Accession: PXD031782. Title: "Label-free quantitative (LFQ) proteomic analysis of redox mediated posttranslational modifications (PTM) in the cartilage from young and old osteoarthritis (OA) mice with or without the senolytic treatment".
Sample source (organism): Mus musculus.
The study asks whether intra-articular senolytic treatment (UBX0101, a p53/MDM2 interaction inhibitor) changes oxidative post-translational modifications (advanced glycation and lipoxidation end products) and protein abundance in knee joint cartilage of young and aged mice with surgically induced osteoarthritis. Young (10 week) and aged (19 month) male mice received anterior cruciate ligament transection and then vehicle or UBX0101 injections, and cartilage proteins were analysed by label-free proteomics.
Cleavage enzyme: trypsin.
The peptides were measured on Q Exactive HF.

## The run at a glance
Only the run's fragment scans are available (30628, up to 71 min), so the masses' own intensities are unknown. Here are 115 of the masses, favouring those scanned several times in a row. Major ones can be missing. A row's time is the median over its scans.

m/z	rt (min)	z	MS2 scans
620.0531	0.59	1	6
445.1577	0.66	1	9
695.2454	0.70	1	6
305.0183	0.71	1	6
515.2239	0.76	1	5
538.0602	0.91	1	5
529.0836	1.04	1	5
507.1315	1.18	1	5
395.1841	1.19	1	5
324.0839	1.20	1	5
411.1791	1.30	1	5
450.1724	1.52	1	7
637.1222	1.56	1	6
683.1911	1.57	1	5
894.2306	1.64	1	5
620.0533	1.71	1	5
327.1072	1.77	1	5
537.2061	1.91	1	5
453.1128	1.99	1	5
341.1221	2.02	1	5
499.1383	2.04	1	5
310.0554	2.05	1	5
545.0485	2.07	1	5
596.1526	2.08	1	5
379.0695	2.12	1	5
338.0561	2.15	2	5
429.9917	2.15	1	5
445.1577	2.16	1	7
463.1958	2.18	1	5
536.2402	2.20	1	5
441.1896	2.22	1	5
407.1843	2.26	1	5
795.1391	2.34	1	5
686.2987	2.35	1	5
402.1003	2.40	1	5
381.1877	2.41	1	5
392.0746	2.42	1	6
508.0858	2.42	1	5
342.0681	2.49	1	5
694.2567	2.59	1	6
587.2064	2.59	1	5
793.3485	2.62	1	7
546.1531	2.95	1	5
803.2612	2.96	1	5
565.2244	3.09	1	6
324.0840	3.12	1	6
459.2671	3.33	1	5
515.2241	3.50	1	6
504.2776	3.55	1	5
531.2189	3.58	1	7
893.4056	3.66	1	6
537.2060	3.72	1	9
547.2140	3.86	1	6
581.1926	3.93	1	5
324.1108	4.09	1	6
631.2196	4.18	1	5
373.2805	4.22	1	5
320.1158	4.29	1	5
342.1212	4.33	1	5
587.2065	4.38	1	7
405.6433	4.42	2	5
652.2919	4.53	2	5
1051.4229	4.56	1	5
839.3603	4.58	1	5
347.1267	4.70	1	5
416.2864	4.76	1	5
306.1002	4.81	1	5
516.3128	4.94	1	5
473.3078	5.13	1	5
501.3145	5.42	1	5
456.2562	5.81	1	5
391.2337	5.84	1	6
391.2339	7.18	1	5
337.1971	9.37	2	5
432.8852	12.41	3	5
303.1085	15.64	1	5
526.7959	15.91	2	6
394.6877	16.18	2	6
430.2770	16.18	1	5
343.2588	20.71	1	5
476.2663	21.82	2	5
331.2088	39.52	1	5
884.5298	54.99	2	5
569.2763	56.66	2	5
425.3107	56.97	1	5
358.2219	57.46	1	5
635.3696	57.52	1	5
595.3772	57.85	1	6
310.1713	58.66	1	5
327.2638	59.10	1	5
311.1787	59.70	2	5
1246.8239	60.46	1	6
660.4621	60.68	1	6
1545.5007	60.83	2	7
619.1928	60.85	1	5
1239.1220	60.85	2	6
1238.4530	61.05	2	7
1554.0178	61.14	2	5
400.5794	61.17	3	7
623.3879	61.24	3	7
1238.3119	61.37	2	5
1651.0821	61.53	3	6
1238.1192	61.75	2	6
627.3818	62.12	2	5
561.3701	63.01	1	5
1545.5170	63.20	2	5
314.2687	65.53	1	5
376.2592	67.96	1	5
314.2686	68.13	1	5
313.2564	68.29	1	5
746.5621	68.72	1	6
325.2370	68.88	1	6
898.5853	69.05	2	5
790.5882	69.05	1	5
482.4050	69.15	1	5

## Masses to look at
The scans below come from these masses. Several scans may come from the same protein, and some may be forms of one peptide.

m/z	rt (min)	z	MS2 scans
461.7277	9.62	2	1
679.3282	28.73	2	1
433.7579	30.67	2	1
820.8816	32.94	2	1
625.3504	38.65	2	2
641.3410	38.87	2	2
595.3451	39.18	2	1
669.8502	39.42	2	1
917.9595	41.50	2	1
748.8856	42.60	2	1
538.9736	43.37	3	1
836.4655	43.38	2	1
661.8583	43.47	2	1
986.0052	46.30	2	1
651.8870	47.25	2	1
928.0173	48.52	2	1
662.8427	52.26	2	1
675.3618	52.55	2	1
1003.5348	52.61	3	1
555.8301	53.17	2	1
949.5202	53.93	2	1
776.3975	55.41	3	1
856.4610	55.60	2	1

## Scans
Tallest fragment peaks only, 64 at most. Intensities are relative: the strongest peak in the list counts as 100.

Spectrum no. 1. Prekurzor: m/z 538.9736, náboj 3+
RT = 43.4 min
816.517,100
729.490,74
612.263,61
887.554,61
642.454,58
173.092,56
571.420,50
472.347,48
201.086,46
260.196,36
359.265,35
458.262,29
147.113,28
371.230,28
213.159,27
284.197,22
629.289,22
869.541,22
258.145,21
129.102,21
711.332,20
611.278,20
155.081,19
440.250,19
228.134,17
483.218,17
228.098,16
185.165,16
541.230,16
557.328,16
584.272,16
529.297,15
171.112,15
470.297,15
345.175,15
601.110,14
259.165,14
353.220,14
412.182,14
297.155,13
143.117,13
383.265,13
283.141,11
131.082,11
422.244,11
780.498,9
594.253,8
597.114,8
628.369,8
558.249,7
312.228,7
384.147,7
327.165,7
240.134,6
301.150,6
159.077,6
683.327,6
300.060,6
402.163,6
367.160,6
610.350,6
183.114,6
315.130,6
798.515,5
Peptide call: AENSVGAVASSAVLVIK, probability 99%
Identified fragments: y_8 (816.517); y_7 (729.490); b_7-NH3 (612.263); y_9 (887.554); y_6 (642.454); a_2 (173.092); y_5 (571.420); y_4 (472.347); b_2 (201.086); y_2 (260.196); y_3 (359.265); y_1 (147.113); internal-SAVL (371.230); internal-VL (213.159); internal-AVL (284.197); b_7 (629.289); y_9-H2O (869.541); internal-VAS (258.145); y_1-H2O (129.102); b_8-NH3 (711.332); b_7-H2O (611.278); internal-VGA (228.134); b_5-H2O (483.218); internal-VL-CO (185.165); b_6-NH3 (541.230); internal-AV (171.112); internal-VASS (345.175); internal-AV-CO (143.117); internal-AVLV (383.265); internal-NSV-H2O (283.141); internal-AS-CO (131.082); b_6 (558.249); internal-VLV (312.228); b_4-H2O (384.147); internal-VAS-H2O (240.134); internal-NSV (301.150); internal-AS (159.077); b_4 (402.163); b_3 (315.130); y_8-H2O (798.515)

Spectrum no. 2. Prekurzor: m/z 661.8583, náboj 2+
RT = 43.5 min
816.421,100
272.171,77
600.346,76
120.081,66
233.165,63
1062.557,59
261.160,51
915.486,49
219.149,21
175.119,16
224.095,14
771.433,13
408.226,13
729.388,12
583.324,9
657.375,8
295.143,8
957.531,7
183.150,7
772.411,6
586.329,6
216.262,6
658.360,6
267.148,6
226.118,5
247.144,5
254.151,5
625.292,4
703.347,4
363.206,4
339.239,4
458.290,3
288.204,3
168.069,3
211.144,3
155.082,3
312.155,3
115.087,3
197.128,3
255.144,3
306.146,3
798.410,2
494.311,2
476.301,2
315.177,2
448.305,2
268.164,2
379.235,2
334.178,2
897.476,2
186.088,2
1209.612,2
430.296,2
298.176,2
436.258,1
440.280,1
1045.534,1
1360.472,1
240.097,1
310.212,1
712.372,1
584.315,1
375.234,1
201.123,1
Peptide call: LFFVSEPQSIR, probability 99%
Identified fragments: y_7 (816.421); y_5 (600.346); imm(F) (120.081); a_2 (233.165); y_9 (1062.557); b_2 (261.160); y_8 (915.486); internal-FV-CO (219.149); y_1 (175.119); b_3 (408.226); y_6 (729.388); y_5-NH3 (583.324); internal-FF (295.143); internal-FF-CO (267.148); internal-PQ (226.118); internal-FV (247.144); y_2 (288.204); y_7-H2O (798.410); internal-FVS (334.178); y_8-H2O (897.476); y_9-NH3 (1045.534); y_3 (375.234); internal-SI (201.123)

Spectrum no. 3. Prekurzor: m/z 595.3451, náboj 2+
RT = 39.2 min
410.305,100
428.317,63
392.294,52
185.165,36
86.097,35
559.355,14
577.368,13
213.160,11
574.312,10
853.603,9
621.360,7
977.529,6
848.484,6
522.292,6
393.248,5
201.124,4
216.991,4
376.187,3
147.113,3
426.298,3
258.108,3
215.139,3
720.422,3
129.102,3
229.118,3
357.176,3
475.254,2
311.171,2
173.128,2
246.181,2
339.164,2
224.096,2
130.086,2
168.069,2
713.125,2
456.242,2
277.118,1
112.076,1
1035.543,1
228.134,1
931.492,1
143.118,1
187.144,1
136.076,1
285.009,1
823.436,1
Peptide call: IVEGAVVEFVK, probability 98%
Identified fragments: a_2 (185.165); imm(L/I) (86.097); b_2 (213.160); y_5 (621.360); y_9 (977.529); y_8 (848.484); y_4 (522.292); y_3 (393.248); internal-VEF (376.187); y_1 (147.113); internal-EGA (258.108); y_6 (720.422); y_1-H2O (129.102); internal-VEGA (357.176); internal-VVEF (475.254); y_2 (246.181); y_1-NH3 (130.086); internal-GAV (228.134)

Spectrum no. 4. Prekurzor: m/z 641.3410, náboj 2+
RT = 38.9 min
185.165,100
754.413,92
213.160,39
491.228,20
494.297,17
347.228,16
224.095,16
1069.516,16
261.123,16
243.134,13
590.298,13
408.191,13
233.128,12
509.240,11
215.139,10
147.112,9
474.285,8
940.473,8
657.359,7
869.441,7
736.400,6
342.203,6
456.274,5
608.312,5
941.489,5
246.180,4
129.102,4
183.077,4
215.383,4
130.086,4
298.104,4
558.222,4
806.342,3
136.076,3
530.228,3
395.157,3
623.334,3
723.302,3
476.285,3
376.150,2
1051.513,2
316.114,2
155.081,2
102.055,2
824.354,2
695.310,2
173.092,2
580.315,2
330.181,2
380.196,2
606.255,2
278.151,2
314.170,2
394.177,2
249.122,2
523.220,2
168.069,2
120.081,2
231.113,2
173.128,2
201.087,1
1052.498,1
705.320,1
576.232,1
Peptide call: VLEADPYFTVK, probability 99%
Identified fragments: a_2 (185.165); y_6 (754.413); b_2 (213.160); y_4 (494.297); y_3 (347.228); y_9 (1069.516); internal-PY (261.123); internal-LE (243.134); internal-PYF (408.191); internal-PY-CO (233.128); internal-PYFT (509.240); internal-LE-CO (215.139); y_1 (147.112); y_8 (940.473); y_5 (657.359); y_7 (869.441); y_6-H2O (736.400); b_3 (342.203); y_2 (246.180); y_1-H2O (129.102); internal-EA-H2O (183.077); y_1-NH3 (130.086); internal-EAD-H2O (298.104); imm(Y) (136.076); y_4-H2O (476.285); internal-DPY (376.150); y_9-H2O (1051.513); internal-EAD (316.114); imm(E) (102.055); internal-EA-CO (173.092); internal-LEA (314.170); internal-FT (249.122); internal-DPYF (523.220); imm(F) (120.081); internal-FT-H2O (231.113); internal-EA (201.087); y_9-NH3 (1052.498)

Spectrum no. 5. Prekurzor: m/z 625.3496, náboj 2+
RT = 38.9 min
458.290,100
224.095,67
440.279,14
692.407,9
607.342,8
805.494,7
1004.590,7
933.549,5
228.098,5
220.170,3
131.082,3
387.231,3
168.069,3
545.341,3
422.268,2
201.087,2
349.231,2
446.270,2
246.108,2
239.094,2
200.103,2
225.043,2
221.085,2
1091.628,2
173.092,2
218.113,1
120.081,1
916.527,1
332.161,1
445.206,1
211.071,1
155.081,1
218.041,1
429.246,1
Peptide call: [Carbamidomethyl]-TSAQLFVTGIR, probability 90%
Identified fragments: y_6 (692.407); y_7 (805.494); y_9 (1004.590); y_8 (933.549); b_2-H2O (228.098); a_1 (131.082); y_5 (545.341); y_4 (446.270); b_2 (246.108); y_10 (1091.628); a_2 (218.113); imm(F) (120.081); y_8-NH3 (916.527); b_4 (445.206); y_4-NH3 (429.246)

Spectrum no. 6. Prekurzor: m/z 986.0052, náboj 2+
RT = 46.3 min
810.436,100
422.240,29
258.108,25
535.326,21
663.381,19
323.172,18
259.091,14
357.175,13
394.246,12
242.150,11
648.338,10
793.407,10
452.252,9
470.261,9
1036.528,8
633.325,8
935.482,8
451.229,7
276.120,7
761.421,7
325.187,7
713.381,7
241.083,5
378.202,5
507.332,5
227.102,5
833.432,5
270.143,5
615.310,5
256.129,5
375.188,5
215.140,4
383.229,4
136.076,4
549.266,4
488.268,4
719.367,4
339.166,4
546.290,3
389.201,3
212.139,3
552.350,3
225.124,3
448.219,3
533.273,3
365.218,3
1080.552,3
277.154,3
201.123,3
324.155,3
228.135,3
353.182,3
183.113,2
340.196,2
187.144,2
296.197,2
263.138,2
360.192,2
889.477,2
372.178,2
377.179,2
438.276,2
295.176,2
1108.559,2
Peptide call: SSVTLYVNAPEPPQVLQE, probability 90%
Identified fragments: y_7 (810.436); internal-PPQV (422.240); y_2-H2O (258.108); internal-PPQVL (535.326); internal-PPQVLQ (663.381); internal-PPQ (323.172); y_2-NH3 (259.091); b_4-H2O (357.175); internal-LQ (242.150); internal-PEPPQV (648.338); y_7-NH3 (793.407); b_5-H2O (470.261); y_9 (1036.528); b_6-H2O (633.325); b_9 (935.482); y_2 (276.120); internal-PQV (325.187); y_6 (713.381); internal-TLY (378.202); internal-PE (227.102); b_3-H2O (256.129); b_4 (375.188); internal-TL (215.140); imm(Y) (136.076); internal-PEPPQ (549.266); b_5 (488.268); y_3 (389.201); internal-YVNA (448.219); internal-LY (277.154); internal-VT (201.123); internal-PEP (324.155); internal-QV (228.135); internal-VT-H2O (183.113); internal-TL-CO (187.144); internal-YV (263.138); internal-TLY-H2O (360.192); y_3-NH3 (372.178); internal-YVN (377.179)

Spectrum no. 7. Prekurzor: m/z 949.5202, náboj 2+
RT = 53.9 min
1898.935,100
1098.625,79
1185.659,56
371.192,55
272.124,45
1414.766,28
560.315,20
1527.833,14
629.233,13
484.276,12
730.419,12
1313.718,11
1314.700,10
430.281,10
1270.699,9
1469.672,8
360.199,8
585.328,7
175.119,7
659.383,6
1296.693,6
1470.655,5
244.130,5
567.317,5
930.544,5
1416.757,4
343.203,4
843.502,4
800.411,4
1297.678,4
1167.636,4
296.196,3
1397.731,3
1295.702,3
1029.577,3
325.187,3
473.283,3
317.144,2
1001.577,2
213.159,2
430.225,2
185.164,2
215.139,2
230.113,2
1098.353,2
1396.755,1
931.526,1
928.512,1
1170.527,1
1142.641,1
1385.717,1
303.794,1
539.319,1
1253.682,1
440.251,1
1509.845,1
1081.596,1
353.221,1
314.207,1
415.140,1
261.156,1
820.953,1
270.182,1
Peptide call: [Carbamyl]-DIVLTQSPASLAVSLGQR, probability 85%
Identified fragments: y_11 (1098.625); y_12 (1185.659); b_3 (371.192); b_2 (272.124); y_14 (1414.766); y_5 (560.315); b_4 (484.276); y_7 (730.419); y_13 (1313.718); y_3 (360.199); b_5 (585.328); y_1 (175.119); y_6 (659.383); y_13-NH3 (1296.693); a_2 (244.130); b_5-H2O (567.317); y_9 (930.544); y_8 (843.502); b_7 (800.411); internal-VLT-H2O (296.196); y_14-NH3 (1397.731); y_13-H2O (1295.702); y_4 (473.283); internal-TQS (317.144); y_10 (1001.577); internal-IV (213.159); internal-IV-CO (185.164); internal-LT (215.139); internal-TQ (230.113); y_14-H2O (1396.755); internal-PASLAV (539.319); internal-PASLA (440.251); y_15-H2O (1509.845); y_11-NH3 (1081.596); internal-VLT (314.207)

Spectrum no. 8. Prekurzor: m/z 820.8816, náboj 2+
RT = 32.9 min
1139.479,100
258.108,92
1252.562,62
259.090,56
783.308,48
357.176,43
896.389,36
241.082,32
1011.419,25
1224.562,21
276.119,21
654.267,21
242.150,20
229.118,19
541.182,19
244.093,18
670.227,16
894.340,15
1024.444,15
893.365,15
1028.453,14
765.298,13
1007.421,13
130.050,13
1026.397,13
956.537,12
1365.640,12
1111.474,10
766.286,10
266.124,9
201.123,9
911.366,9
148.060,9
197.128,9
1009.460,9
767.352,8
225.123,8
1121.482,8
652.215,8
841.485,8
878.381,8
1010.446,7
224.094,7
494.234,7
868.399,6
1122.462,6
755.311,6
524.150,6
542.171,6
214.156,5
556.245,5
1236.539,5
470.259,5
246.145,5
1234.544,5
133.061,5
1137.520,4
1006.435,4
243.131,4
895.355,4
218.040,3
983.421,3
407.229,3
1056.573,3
Peptide call: IDQLEC[Carbamidomethyl]DHQLIQE, probability 98%
Identified fragments: b_9 (1139.479); y_2-H2O (258.108); b_10 (1252.562); y_2-NH3 (259.090); b_3 (357.176); b_8 (1011.419); a_10 (1224.562); y_2 (276.119); internal-QL (242.150); b_2 (229.118); internal-C[Carbamidomethyl]DHQ (541.182); internal-DQ (244.093); y_8-H2O (1024.444); y_1-H2O (130.050); b_11 (1365.640); internal-HQ (266.124); a_2 (201.123); y_1 (148.060); internal-LE-H2O (225.123); internal-DHQL (494.234); internal-QL-CO (214.156); b_4 (470.259); b_10-H2O (1234.544); internal-LE (243.131); a_8 (983.421)

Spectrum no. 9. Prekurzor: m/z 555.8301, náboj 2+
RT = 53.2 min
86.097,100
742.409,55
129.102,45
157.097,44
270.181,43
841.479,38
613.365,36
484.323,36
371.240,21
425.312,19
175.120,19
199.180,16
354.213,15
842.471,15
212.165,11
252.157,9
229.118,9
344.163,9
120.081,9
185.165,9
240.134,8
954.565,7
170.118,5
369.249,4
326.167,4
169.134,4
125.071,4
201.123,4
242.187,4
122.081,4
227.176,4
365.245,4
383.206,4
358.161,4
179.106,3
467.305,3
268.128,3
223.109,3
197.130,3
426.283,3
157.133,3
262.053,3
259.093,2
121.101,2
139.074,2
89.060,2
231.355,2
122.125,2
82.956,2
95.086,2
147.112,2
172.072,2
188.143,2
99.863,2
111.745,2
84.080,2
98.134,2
Peptide call: [Carbamyl]-LIVEELPVR, probability 90%
Identified fragments: imm(L/I) (86.097); y_6 (742.409); a_1 (129.102); b_1 (157.097); b_2 (270.181); y_7 (841.479); y_5 (613.365); y_4 (484.323); y_3 (371.240); y_1 (175.120); y_3-NH3 (354.213); internal-VE (229.118); y_8 (954.565); b_3 (369.249); internal-PV-CO (169.134); internal-VE-CO (201.123); a_2 (242.187); internal-VEE (358.161); internal-PV (197.130); internal-EE (259.093)

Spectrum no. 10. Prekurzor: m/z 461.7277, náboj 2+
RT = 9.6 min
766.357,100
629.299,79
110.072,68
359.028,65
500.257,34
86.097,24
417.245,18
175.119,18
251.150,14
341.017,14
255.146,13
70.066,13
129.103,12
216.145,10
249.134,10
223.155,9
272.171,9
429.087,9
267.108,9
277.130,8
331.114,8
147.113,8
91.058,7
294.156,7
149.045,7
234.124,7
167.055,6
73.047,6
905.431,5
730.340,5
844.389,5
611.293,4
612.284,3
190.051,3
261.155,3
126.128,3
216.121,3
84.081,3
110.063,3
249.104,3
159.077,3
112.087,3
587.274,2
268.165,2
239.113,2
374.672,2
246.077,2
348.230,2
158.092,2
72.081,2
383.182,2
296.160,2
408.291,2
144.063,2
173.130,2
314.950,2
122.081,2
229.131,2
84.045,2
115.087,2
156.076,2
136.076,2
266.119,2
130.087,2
Peptide call: [Carbamyl]-LHENNPR, probability 85%
Identified fragments: y_6 (766.357); y_5 (629.299); imm(H) (110.072); y_4 (500.257); imm(L/I) (86.097); y_1 (175.119); y_2-NH3 (255.146); imm(P) (70.066); a_1 (129.103); y_2 (272.171); internal-HE (267.108); b_2 (294.156); y_5-H2O (611.293); imm(R-NH3) (112.087); internal-HE-CO (239.113); b_6^2 (374.672); y_1-NH3 (158.092); imm(E-H2O) (84.045)

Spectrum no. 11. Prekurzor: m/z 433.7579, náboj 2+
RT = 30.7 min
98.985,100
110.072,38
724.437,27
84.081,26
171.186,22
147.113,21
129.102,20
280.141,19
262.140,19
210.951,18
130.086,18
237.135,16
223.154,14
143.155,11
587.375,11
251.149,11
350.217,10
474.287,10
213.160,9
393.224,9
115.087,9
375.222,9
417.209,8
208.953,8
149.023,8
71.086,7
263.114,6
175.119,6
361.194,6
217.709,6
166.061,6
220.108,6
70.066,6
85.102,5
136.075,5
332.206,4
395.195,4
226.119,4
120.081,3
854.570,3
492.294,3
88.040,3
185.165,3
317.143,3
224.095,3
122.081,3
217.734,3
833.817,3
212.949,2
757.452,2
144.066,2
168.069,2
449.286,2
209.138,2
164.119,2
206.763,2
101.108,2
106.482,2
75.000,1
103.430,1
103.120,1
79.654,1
Peptide call: [Carbamyl]-VHIVIDK, probability 90%
Identified fragments: imm(H) (110.072); y_6 (724.437); imm(K-NH3) (84.081); y_1 (147.113); y_1-H2O (129.102); b_2 (280.141); y_2 (262.140); y_1-NH3 (130.086); y_5 (587.375); internal-HIV (350.217); y_4 (474.287); b_3 (393.224); a_1 (115.087); y_3 (375.222); b_4 (492.294); imm(D) (88.040); imm(K) (101.108)

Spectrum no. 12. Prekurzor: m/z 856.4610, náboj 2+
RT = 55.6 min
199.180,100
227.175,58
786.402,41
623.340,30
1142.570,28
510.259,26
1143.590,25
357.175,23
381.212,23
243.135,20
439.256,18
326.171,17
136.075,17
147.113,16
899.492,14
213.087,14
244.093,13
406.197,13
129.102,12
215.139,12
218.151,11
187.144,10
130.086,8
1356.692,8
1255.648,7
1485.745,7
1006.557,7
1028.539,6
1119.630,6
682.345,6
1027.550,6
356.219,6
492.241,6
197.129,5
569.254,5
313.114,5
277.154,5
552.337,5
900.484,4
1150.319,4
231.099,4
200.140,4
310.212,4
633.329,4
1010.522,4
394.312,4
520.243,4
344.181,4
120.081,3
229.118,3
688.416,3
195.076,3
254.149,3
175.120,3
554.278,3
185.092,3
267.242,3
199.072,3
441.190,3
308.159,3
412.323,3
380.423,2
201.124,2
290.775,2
Peptide call: LLETIDQLYLEYAK, probability 99%
Identified fragments: a_2 (199.180); b_2 (227.175); y_6 (786.402); y_5 (623.340); y_9 (1142.570); y_4 (510.259); internal-IDQ (357.175); y_3 (381.212); internal-LE (243.135); b_4-H2O (439.256); internal-LET-H2O (326.171); imm(Y) (136.075); y_1 (147.113); y_7 (899.492); internal-ET-H2O (213.087); internal-DQ (244.093); internal-YLE (406.197); y_1-H2O (129.102); internal-TI (215.139); y_2 (218.151); internal-TI-CO (187.144); y_1-NH3 (130.086); y_11 (1356.692); y_10 (1255.648); y_12 (1485.745); y_8 (1027.550); b_3 (356.219); y_4-H2O (492.241); internal-TI-H2O (197.129); internal-LY (277.154); b_5-H2O (552.337); internal-ET (231.099); y_2-H2O (200.140); y_8-NH3 (1010.522); internal-DQLY (520.243); internal-LET (344.181); internal-ID (229.118); y_2-NH3 (201.124)

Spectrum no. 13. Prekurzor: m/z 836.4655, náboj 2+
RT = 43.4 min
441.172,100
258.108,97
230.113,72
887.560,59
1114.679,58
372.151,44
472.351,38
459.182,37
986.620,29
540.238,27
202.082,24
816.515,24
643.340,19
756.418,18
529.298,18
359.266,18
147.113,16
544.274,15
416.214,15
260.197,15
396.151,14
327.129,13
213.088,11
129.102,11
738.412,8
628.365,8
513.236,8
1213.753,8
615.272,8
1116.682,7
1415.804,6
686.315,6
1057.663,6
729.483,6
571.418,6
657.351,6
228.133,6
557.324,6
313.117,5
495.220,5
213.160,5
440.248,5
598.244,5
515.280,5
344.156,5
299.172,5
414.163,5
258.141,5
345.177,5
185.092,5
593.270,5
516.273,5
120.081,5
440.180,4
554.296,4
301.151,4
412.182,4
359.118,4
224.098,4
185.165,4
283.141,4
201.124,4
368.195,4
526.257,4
Against scan 1, this peptide measures about 57.02 Da heavier. Shared peaks include scan 1's y_1, y_2, y_3, y_4, y_5, y_7, y_8 and y_9. Moved by the same mass: that scan's b_2 to 258.108, b_3 to 372.151, b_4 to 459.182, b_6 to 615.272, b_7 to 686.315.
Peptide call: [Carbamidomethyl]-AENSVGAVASSAVLVIK, probability 75%
Identified fragments: b_4-H2O (441.172); b_2 (258.108); a_2 (230.113); y_9 (887.560); y_12 (1114.679); b_3 (372.151); y_4 (472.351); b_4 (459.182); y_10 (986.620); b_5-H2O (540.238); internal-NS (202.082); y_8 (816.515); y_3 (359.266); y_1 (147.113); y_2 (260.197); y_1-H2O (129.102); y_13 (1213.753); b_6 (615.272); b_7 (686.315); y_11 (1057.663); y_7 (729.483); y_5 (571.418); internal-VGA (228.133); internal-VL (213.160); b_6-NH3 (598.244); a_3 (344.156); internal-GAVA (299.172); internal-VASS (345.177); internal-NSV (301.151); internal-VL-CO (185.165); internal-NSV-H2O (283.141)

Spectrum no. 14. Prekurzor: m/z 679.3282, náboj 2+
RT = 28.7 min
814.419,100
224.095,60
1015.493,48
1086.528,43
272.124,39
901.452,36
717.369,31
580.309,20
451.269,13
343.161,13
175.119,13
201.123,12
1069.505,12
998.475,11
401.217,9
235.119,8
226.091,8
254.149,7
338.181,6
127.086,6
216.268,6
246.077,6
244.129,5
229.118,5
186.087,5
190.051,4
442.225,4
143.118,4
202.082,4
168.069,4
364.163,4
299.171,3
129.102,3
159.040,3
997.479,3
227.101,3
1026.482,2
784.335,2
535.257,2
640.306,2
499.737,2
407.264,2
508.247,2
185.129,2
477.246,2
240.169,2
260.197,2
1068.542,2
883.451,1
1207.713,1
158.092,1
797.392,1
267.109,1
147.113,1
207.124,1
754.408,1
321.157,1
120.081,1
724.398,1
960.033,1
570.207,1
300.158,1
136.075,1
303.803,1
Peptide call: [Carbamyl]-DIANSPHELYR, probability 85%
Identified fragments: y_6 (814.419); y_8 (1015.493); y_9 (1086.528); b_2 (272.124); y_7 (901.452); y_5 (717.369); y_4 (580.309); y_3 (451.269); b_3 (343.161); y_1 (175.119); y_9-NH3 (1069.505); y_8-NH3 (998.475); internal-PH (235.119); y_2 (338.181); a_2 (244.129); internal-AN (186.087); y_7-H2O^2 (442.225); internal-NS (202.082); internal-PHE (364.163); internal-IAN (299.171); b_1 (159.040); y_8-H2O (997.479); y_9-NH3^2 (535.257); internal-PHELY (640.306); y_8-NH3^2 (499.737); y_8^2 (508.247); internal-IA (185.129); internal-PHEL (477.246); y_7-H2O (883.451); y_1-NH3 (158.092); y_6-NH3 (797.392); internal-HE (267.109); internal-PH-CO (207.124); y_2-NH3 (321.157); imm(Y) (136.075)

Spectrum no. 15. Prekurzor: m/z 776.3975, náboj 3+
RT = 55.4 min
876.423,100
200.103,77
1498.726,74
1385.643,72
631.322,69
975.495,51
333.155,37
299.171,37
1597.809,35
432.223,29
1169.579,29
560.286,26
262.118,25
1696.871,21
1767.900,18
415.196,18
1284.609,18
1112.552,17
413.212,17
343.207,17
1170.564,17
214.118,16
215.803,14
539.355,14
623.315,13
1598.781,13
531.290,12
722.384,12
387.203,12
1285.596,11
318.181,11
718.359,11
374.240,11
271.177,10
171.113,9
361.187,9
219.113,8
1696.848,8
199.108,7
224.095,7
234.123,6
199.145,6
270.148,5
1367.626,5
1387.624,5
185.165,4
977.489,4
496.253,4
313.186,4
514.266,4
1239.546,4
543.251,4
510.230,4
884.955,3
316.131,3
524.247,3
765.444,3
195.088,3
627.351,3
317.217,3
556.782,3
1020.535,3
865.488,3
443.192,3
Peptide call: [Carbamyl]-GVVNFAVVITDGHVTGSPC[Carbamidomethyl]GGIK, probability 85%
Identified fragments: y_9 (876.423); b_2 (200.103); y_15 (1498.726); y_14 (1385.643); b_6 (631.322); y_10 (975.495); internal-NFA (333.155); b_3 (299.171); y_16 (1597.809); internal-VNFA (432.223); y_12 (1169.579); b_5 (560.286); internal-NF (262.118); b_17 (1696.871); y_18 (1767.900); y_13 (1284.609); y_11 (1112.552); b_4 (413.212); internal-VN (214.118); internal-FAV (318.181); y_7 (718.359); y_4 (374.240); a_3 (271.177); internal-AV (171.113); internal-VNF (361.187); internal-FA (219.113); internal-NF-CO (234.123); internal-VV (199.145); y_14-H2O (1367.626); b_19^2 (977.489); internal-VVN (313.186); b_5-NH3 (543.251); internal-GH (195.088); y_3 (317.217); y_11^2 (556.782)

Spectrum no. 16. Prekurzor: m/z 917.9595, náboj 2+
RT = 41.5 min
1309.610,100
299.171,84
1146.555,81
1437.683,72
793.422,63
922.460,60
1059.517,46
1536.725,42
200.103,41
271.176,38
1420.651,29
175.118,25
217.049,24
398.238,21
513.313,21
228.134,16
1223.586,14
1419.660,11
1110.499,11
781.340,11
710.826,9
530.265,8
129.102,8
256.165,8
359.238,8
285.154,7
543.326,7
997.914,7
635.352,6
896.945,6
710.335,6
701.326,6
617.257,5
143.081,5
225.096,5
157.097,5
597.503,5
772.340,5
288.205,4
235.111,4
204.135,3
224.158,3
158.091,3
Peptide call: [Carbamyl]-VGVVQYSHEGTFEAIR, probability 90%
Identified fragments: y_11 (1309.610); b_3 (299.171); y_10 (1146.555); y_12 (1437.683); y_7 (793.422); y_8 (922.460); y_9 (1059.517); y_13 (1536.725); b_2 (200.103); a_3 (271.176); y_12-NH3 (1420.651); y_1 (175.118); b_4 (398.238); internal-VQ (228.134); y_12-H2O (1419.660); y_12-NH3^2 (710.826); y_9^2 (530.265); internal-GV-CO (129.102); internal-GVV (256.165); y_3 (359.238); y_5 (635.352); y_12-H2O^2 (710.335); b_1 (143.081); internal-SH (225.096); internal-GV (157.097); y_2 (288.205); y_1-NH3 (158.091)

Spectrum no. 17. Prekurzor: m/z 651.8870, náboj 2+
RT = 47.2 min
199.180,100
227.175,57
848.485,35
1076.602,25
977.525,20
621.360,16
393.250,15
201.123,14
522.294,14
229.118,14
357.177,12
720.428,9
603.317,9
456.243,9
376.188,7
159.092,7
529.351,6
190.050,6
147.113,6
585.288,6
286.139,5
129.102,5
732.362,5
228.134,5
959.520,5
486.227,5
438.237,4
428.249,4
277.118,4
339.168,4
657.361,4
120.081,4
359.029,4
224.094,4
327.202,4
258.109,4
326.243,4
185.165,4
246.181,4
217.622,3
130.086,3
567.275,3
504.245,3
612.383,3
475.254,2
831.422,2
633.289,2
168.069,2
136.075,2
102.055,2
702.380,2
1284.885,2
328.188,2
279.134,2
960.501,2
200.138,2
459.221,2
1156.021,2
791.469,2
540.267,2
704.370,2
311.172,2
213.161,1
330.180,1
Compared with scan 3, this peptide measures about 113.08 Da heavier. The peaks in common include that scan's y_1, y_2, y_3, y_4, y_5, y_6, y_8 and y_9. Shifted by that mass: that scan's b_2 to 326.243 (b_3 here).
Peptide call: LIVEGAVVEFVK, probability 99%
Identified fragments: a_2 (199.180); b_2 (227.175); y_8 (848.485); y_10 (1076.602); y_9 (977.525); y_5 (621.360); y_3 (393.250); internal-VE-CO (201.123); y_4 (522.294); internal-VE (229.118); internal-VEGA (357.177); y_6 (720.428); internal-VEF (376.188); y_1 (147.113); internal-VEG (286.139); y_1-H2O (129.102); internal-GAV (228.134); y_9-H2O (959.520); internal-EF (277.118); imm(F) (120.081); internal-GAVV (327.202); internal-EGA (258.109); b_3 (326.243); internal-IV-CO (185.165); y_2 (246.181); y_1-NH3 (130.086); internal-VVEF (475.254); imm(E) (102.055); internal-VVE (328.188); y_9-NH3 (960.501); y_7 (791.469); internal-IV (213.161)

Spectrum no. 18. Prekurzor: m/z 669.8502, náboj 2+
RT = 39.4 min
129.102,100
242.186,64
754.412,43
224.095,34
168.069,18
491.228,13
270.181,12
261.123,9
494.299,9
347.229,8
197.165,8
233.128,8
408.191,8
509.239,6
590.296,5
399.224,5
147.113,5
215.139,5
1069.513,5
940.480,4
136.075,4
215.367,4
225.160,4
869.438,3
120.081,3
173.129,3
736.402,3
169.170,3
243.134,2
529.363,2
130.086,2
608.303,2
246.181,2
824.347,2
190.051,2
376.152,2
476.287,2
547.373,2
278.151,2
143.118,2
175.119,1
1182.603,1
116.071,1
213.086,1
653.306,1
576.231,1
Against scan 4, this peptide measures about 57.02 Da heavier. Shared peaks include that scan's y_1, y_2, y_3, y_4, y_6, y_7, y_8 and y_9. Moved by the same mass: that scan's b_2 to 270.181, b_3 to 399.224.
Peptide call: [Carbamidomethyl]-VLEADPYFTVK, probability 90%
Identified fragments: a_1 (129.102); a_2 (242.186); y_6 (754.412); b_2 (270.181); internal-PY (261.123); y_4 (494.299); y_3 (347.229); internal-PY-CO (233.128); internal-PYF (408.191); internal-PYFT (509.239); b_3 (399.224); y_1 (147.113); internal-LE-CO (215.139); y_9 (1069.513); y_8 (940.480); imm(Y) (136.075); y_7 (869.438); imm(F) (120.081); y_6-H2O (736.402); internal-LE (243.134); y_1-NH3 (130.086); internal-PYFTV (608.303); y_2 (246.181); internal-DPY (376.152); y_4-H2O (476.287); y_10 (1182.603); internal-DP (213.086)

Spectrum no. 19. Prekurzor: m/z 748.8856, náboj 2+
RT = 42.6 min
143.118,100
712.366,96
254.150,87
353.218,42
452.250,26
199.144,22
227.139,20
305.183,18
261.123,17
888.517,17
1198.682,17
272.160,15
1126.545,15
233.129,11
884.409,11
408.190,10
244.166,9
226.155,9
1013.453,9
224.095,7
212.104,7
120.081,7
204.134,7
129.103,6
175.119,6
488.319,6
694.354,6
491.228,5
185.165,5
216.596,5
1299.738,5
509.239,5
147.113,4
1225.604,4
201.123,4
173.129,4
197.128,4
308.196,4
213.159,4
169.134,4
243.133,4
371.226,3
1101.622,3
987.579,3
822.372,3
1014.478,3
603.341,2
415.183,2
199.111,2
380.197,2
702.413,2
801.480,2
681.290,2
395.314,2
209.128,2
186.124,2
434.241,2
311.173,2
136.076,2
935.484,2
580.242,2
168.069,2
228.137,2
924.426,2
Peptide call: [Carbamidomethyl]-LTVLEGDPYFTGK, probability 70%
Identified fragments: a_1 (143.118); y_6 (712.366); b_2-H2O (254.150); b_3-H2O (353.218); y_4 (452.250); y_3 (305.183); internal-PY (261.123); b_2 (272.160); y_10 (1126.545); internal-PY-CO (233.129); y_8 (884.409); internal-PYF (408.190); a_2 (244.166); y_9 (1013.453); imm(F) (120.081); y_2 (204.134); y_1-H2O (129.103); y_6-H2O (694.354); internal-VL-CO (185.165); internal-PYFT (509.239); y_1 (147.113); y_11 (1225.604); internal-TV (201.123); internal-TV-CO (173.129); internal-VL (213.159); internal-LE (243.133); b_3 (371.226); internal-LEGD (415.183); y_2-H2O (186.124); y_4-H2O (434.241); imm(Y) (136.076)

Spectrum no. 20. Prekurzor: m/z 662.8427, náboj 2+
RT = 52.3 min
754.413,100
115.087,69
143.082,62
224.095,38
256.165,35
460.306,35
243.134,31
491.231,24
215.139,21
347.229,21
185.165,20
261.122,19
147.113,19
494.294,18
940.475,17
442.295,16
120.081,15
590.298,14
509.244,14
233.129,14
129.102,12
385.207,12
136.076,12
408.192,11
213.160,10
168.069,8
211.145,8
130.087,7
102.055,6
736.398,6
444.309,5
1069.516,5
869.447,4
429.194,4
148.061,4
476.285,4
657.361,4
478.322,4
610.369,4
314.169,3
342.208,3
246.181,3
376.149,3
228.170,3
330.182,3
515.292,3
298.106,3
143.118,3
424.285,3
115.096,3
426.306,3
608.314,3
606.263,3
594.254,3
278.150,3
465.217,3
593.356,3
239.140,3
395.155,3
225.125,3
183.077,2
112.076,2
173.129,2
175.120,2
Compared with scan 18, this peptide measures about 14.01 Da lighter. The peaks in common include that scan's y_1, y_2, y_3, y_4, y_6, y_7, y_8 and y_9. Shifted by that mass: scan 18's b_2 to 256.165, b_3 to 385.207.
Peptide call: [Carbamyl]-VLEADPYFTVK, probability 90%
Identified fragments: y_6 (754.413); a_1 (115.087); b_1 (143.082); b_2 (256.165); internal-LE (243.134); internal-LE-CO (215.139); y_3 (347.229); internal-PY (261.122); y_1 (147.113); y_4 (494.294); y_8 (940.475); imm(F) (120.081); internal-PY-CO (233.129); y_1-H2O (129.102); b_3 (385.207); imm(Y) (136.076); internal-PYF (408.192); y_1-NH3 (130.087); imm(E) (102.055); y_6-H2O (736.398); y_9 (1069.516); y_7 (869.447); y_4-H2O (476.285); y_5 (657.361); internal-LEA (314.169); y_2 (246.181); internal-DPY (376.149); a_2 (228.170); internal-LE-H2O (225.125)

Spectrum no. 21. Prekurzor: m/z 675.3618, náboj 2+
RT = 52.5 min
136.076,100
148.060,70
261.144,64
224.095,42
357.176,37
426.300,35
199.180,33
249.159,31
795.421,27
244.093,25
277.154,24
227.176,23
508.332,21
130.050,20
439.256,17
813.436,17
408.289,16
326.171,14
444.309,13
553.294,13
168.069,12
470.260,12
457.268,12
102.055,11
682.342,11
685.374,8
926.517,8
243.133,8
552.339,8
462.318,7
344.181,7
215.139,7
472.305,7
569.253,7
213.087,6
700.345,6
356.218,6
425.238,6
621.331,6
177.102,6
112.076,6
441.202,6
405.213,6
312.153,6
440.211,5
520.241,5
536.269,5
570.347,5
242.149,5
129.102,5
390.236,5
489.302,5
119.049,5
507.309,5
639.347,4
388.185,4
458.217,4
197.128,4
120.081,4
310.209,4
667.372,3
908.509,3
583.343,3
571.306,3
Compared with scan 12, this peptide measures about 362.20 Da lighter. The peaks in common include that scan's b_2 and b_3. Shifted by that mass: scan 12's y_4 to 148.060 (y_1 here), y_5 to 261.144 (y_2 here).
Peptide call: LLETIDQLYLE, probability 99%
Identified fragments: imm(Y) (136.076); y_1 (148.060); y_2 (261.144); internal-IDQ (357.176); a_2 (199.180); internal-LY-CO (249.159); b_7-H2O (795.421); internal-DQ (244.093); internal-LY (277.154); b_2 (227.176); y_1-H2O (130.050); b_4-H2O (439.256); b_7 (813.436); internal-LET-H2O (326.171); internal-IDQL (470.260); b_4 (457.268); imm(E) (102.055); b_6 (685.374); b_8 (926.517); y_2-H2O (243.133); b_5-H2O (552.339); internal-LET (344.181); internal-TI (215.139); b_3 (356.218); internal-QLY (405.213); internal-DQLY (520.241); b_5 (570.347); internal-QL (242.149); internal-LYL (390.236); internal-TI-H2O (197.128); b_6-H2O (667.372); b_8-H2O (908.509)

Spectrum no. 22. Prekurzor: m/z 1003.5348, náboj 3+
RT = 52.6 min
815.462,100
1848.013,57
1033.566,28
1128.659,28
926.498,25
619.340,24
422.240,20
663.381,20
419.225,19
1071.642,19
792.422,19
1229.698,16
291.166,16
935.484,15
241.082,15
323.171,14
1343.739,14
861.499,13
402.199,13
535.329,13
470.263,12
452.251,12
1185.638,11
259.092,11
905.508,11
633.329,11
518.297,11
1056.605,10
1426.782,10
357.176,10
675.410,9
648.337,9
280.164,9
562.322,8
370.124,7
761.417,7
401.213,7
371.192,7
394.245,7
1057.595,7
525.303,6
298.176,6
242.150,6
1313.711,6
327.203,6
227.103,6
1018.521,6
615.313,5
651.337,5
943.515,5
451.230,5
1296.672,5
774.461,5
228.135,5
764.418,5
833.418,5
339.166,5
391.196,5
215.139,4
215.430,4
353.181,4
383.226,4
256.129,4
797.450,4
Against scan 6, this peptide measures about 1037.59 Da heavier. The peaks in common include scan 6's b_9. Shifted by that mass: scan 6's y_2 to 1313.711 (y_12 here), y_3 to 1426.782 (y_13 here), y_7 to 1848.013 (y_17 here).
Peptide call: SSVTLYVNAPEPPQVLQELQPVTVQSGK, probability 90%
Identified fragments: y_8 (815.462); y_17 (1848.013); y_9-NH3 (926.498); y_6 (619.340); internal-PPQV (422.240); internal-PPQVLQ (663.381); y_4 (419.225); y_3 (291.166); b_9 (935.484); internal-PPQ (323.171); y_4-NH3 (402.199); b_5-H2O (470.263); y_11 (1185.638); b_6-H2O (633.329); y_5 (518.297); y_10 (1056.605); y_13 (1426.782); b_4-H2O (357.176); internal-PEPPQV (648.337); internal-PVT-H2O (280.164); y_4-H2O (401.213); internal-LQE (371.192); internal-PVTVQ (525.303); internal-PVT (298.176); internal-LQ (242.150); y_12 (1313.711); internal-PE (227.103); b_6 (651.337); y_9 (943.515); y_12-NH3 (1296.672); internal-QV (228.135); internal-TL (215.139); internal-LQE-H2O (353.181); b_3-H2O (256.129); y_8-H2O (797.450)

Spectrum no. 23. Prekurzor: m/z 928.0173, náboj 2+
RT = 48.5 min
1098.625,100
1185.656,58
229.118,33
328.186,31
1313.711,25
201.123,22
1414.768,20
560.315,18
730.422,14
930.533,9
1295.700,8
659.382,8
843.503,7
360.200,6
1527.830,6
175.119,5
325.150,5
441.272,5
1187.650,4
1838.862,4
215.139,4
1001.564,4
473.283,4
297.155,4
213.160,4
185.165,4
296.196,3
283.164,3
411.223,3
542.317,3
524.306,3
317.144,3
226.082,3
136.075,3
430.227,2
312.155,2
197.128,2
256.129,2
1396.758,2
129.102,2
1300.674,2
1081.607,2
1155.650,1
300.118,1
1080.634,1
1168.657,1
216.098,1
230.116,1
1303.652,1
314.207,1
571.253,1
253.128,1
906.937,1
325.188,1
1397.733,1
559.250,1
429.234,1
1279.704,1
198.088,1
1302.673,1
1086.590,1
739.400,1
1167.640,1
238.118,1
Compared with scan 7, this peptide measures about 43.01 Da lighter. Shared peaks include that scan's y_7, y_8, y_9, y_10, y_11, y_12, y_13 and y_14. Moved by the same mass: scan 7's b_2 to 229.118, b_3 to 328.186, b_4 to 441.272, b_5 to 542.317.
Peptide call: DIVLTQSPASLAVSLGQR, probability 99%
Identified fragments: y_11 (1098.625); y_12 (1185.656); b_2 (229.118); b_3 (328.186); y_13 (1313.711); a_2 (201.123); y_14 (1414.768); y_5 (560.315); y_7 (730.422); y_9 (930.533); y_6 (659.382); y_8 (843.503); y_3 (360.200); y_15 (1527.830); y_1 (175.119); b_4 (441.272); internal-LT (215.139); y_10 (1001.564); y_4 (473.283); internal-IV (213.160); internal-IV-CO (185.165); internal-VLT-H2O (296.196); b_5 (542.317); b_5-H2O (524.306); internal-TQS (317.144); internal-LTQS (430.227); internal-LT-H2O (197.128); internal-SPA (256.129); y_14-H2O (1396.758); y_11-NH3 (1081.607); internal-QS (216.098); internal-VLT (314.207); y_14-NH3 (1397.733); internal-QS-H2O (198.088); b_7-H2O (739.400); y_12-H2O (1167.640); internal-SPA-H2O (238.118)

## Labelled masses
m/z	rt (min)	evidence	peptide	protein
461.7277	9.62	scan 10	[Carbamyl]-LHENNPR	S100a9
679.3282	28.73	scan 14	[Carbamyl]-DIANSPHELYR	Col6a2
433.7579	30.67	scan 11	[Carbamyl]-VHIVIDK	Ttn
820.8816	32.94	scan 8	IDQLEC[Carbamidomethyl]DHQLIQE	Actn1
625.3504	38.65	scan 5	[Carbamidomethyl]-TSAQLFVTGIR	Ttn
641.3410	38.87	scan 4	VLEADPYFTVK	Ttn
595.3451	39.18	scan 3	IVEGAVVEFVK	Ttn
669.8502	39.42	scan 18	[Carbamidomethyl]-VLEADPYFTVK	Ttn
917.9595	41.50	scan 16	[Carbamyl]-VGVVQYSHEGTFEAIR	Col6a2
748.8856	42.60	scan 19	[Carbamidomethyl]-LTVLEGDPYFTGK (uncertain)	Ttn, if the peptide is right
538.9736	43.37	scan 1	AENSVGAVASSAVLVIK	Ttn
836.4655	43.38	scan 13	[Carbamidomethyl]-AENSVGAVASSAVLVIK (uncertain)	Ttn, if the peptide is right
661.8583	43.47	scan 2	LFFVSEPQSIR	Ttn
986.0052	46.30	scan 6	SSVTLYVNAPEPPQVLQE	Ttn
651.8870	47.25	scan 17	LIVEGAVVEFVK	Ttn
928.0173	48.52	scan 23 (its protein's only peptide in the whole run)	DIVLTQSPASLAVSLGQR	Ig kappa chain V-III region PC 7769 (P01669) (rests on one peptide)
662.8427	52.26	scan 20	[Carbamyl]-VLEADPYFTVK	Ttn
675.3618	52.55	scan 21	LLETIDQLYLE	Actn1
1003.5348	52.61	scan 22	SSVTLYVNAPEPPQVLQELQPVTVQSGK	Ttn
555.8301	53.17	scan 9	[Carbamyl]-LIVEELPVR	Ttn
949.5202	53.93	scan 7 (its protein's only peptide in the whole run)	[Carbamyl]-DIVLTQSPASLAVSLGQR	Ig kappa chain V-III region PC 7769 (P01669) (rests on one peptide)
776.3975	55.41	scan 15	[Carbamyl]-GVVNFAVVITDGHVTGSPC[Carbamidomethyl]GGIK	Col6a2
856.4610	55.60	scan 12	LLETIDQLYLEYAK	Actn1

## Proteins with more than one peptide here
- Scans 1, 2, 3, 4, 5, 6, 9, 11, 17, 18, 20 and 22: 10 peptides of Titin (Ttn, A2ASS6). These scans cover residues 2266-2277, 2407-2413, 3233-3260, 7982-7998, 9342-9352, 12994-13002, 13352-13362 and 13447-13457 of its 35213 residues. Scans 13 and 19 may belong here too.
- Scans 8, 12 and 21: 3 peptides of Alpha-actinin-1 (Actn1, Q7TPR4). These scans cover residues 503-516 and 685-697 of its 892 residues.
- Scans 14, 15 and 16: 3 peptides of Collagen alpha-2(VI) chain (Col6a2, Q02788). These scans cover residues 167-189, 218-228 and 675-690 of its 1034 residues.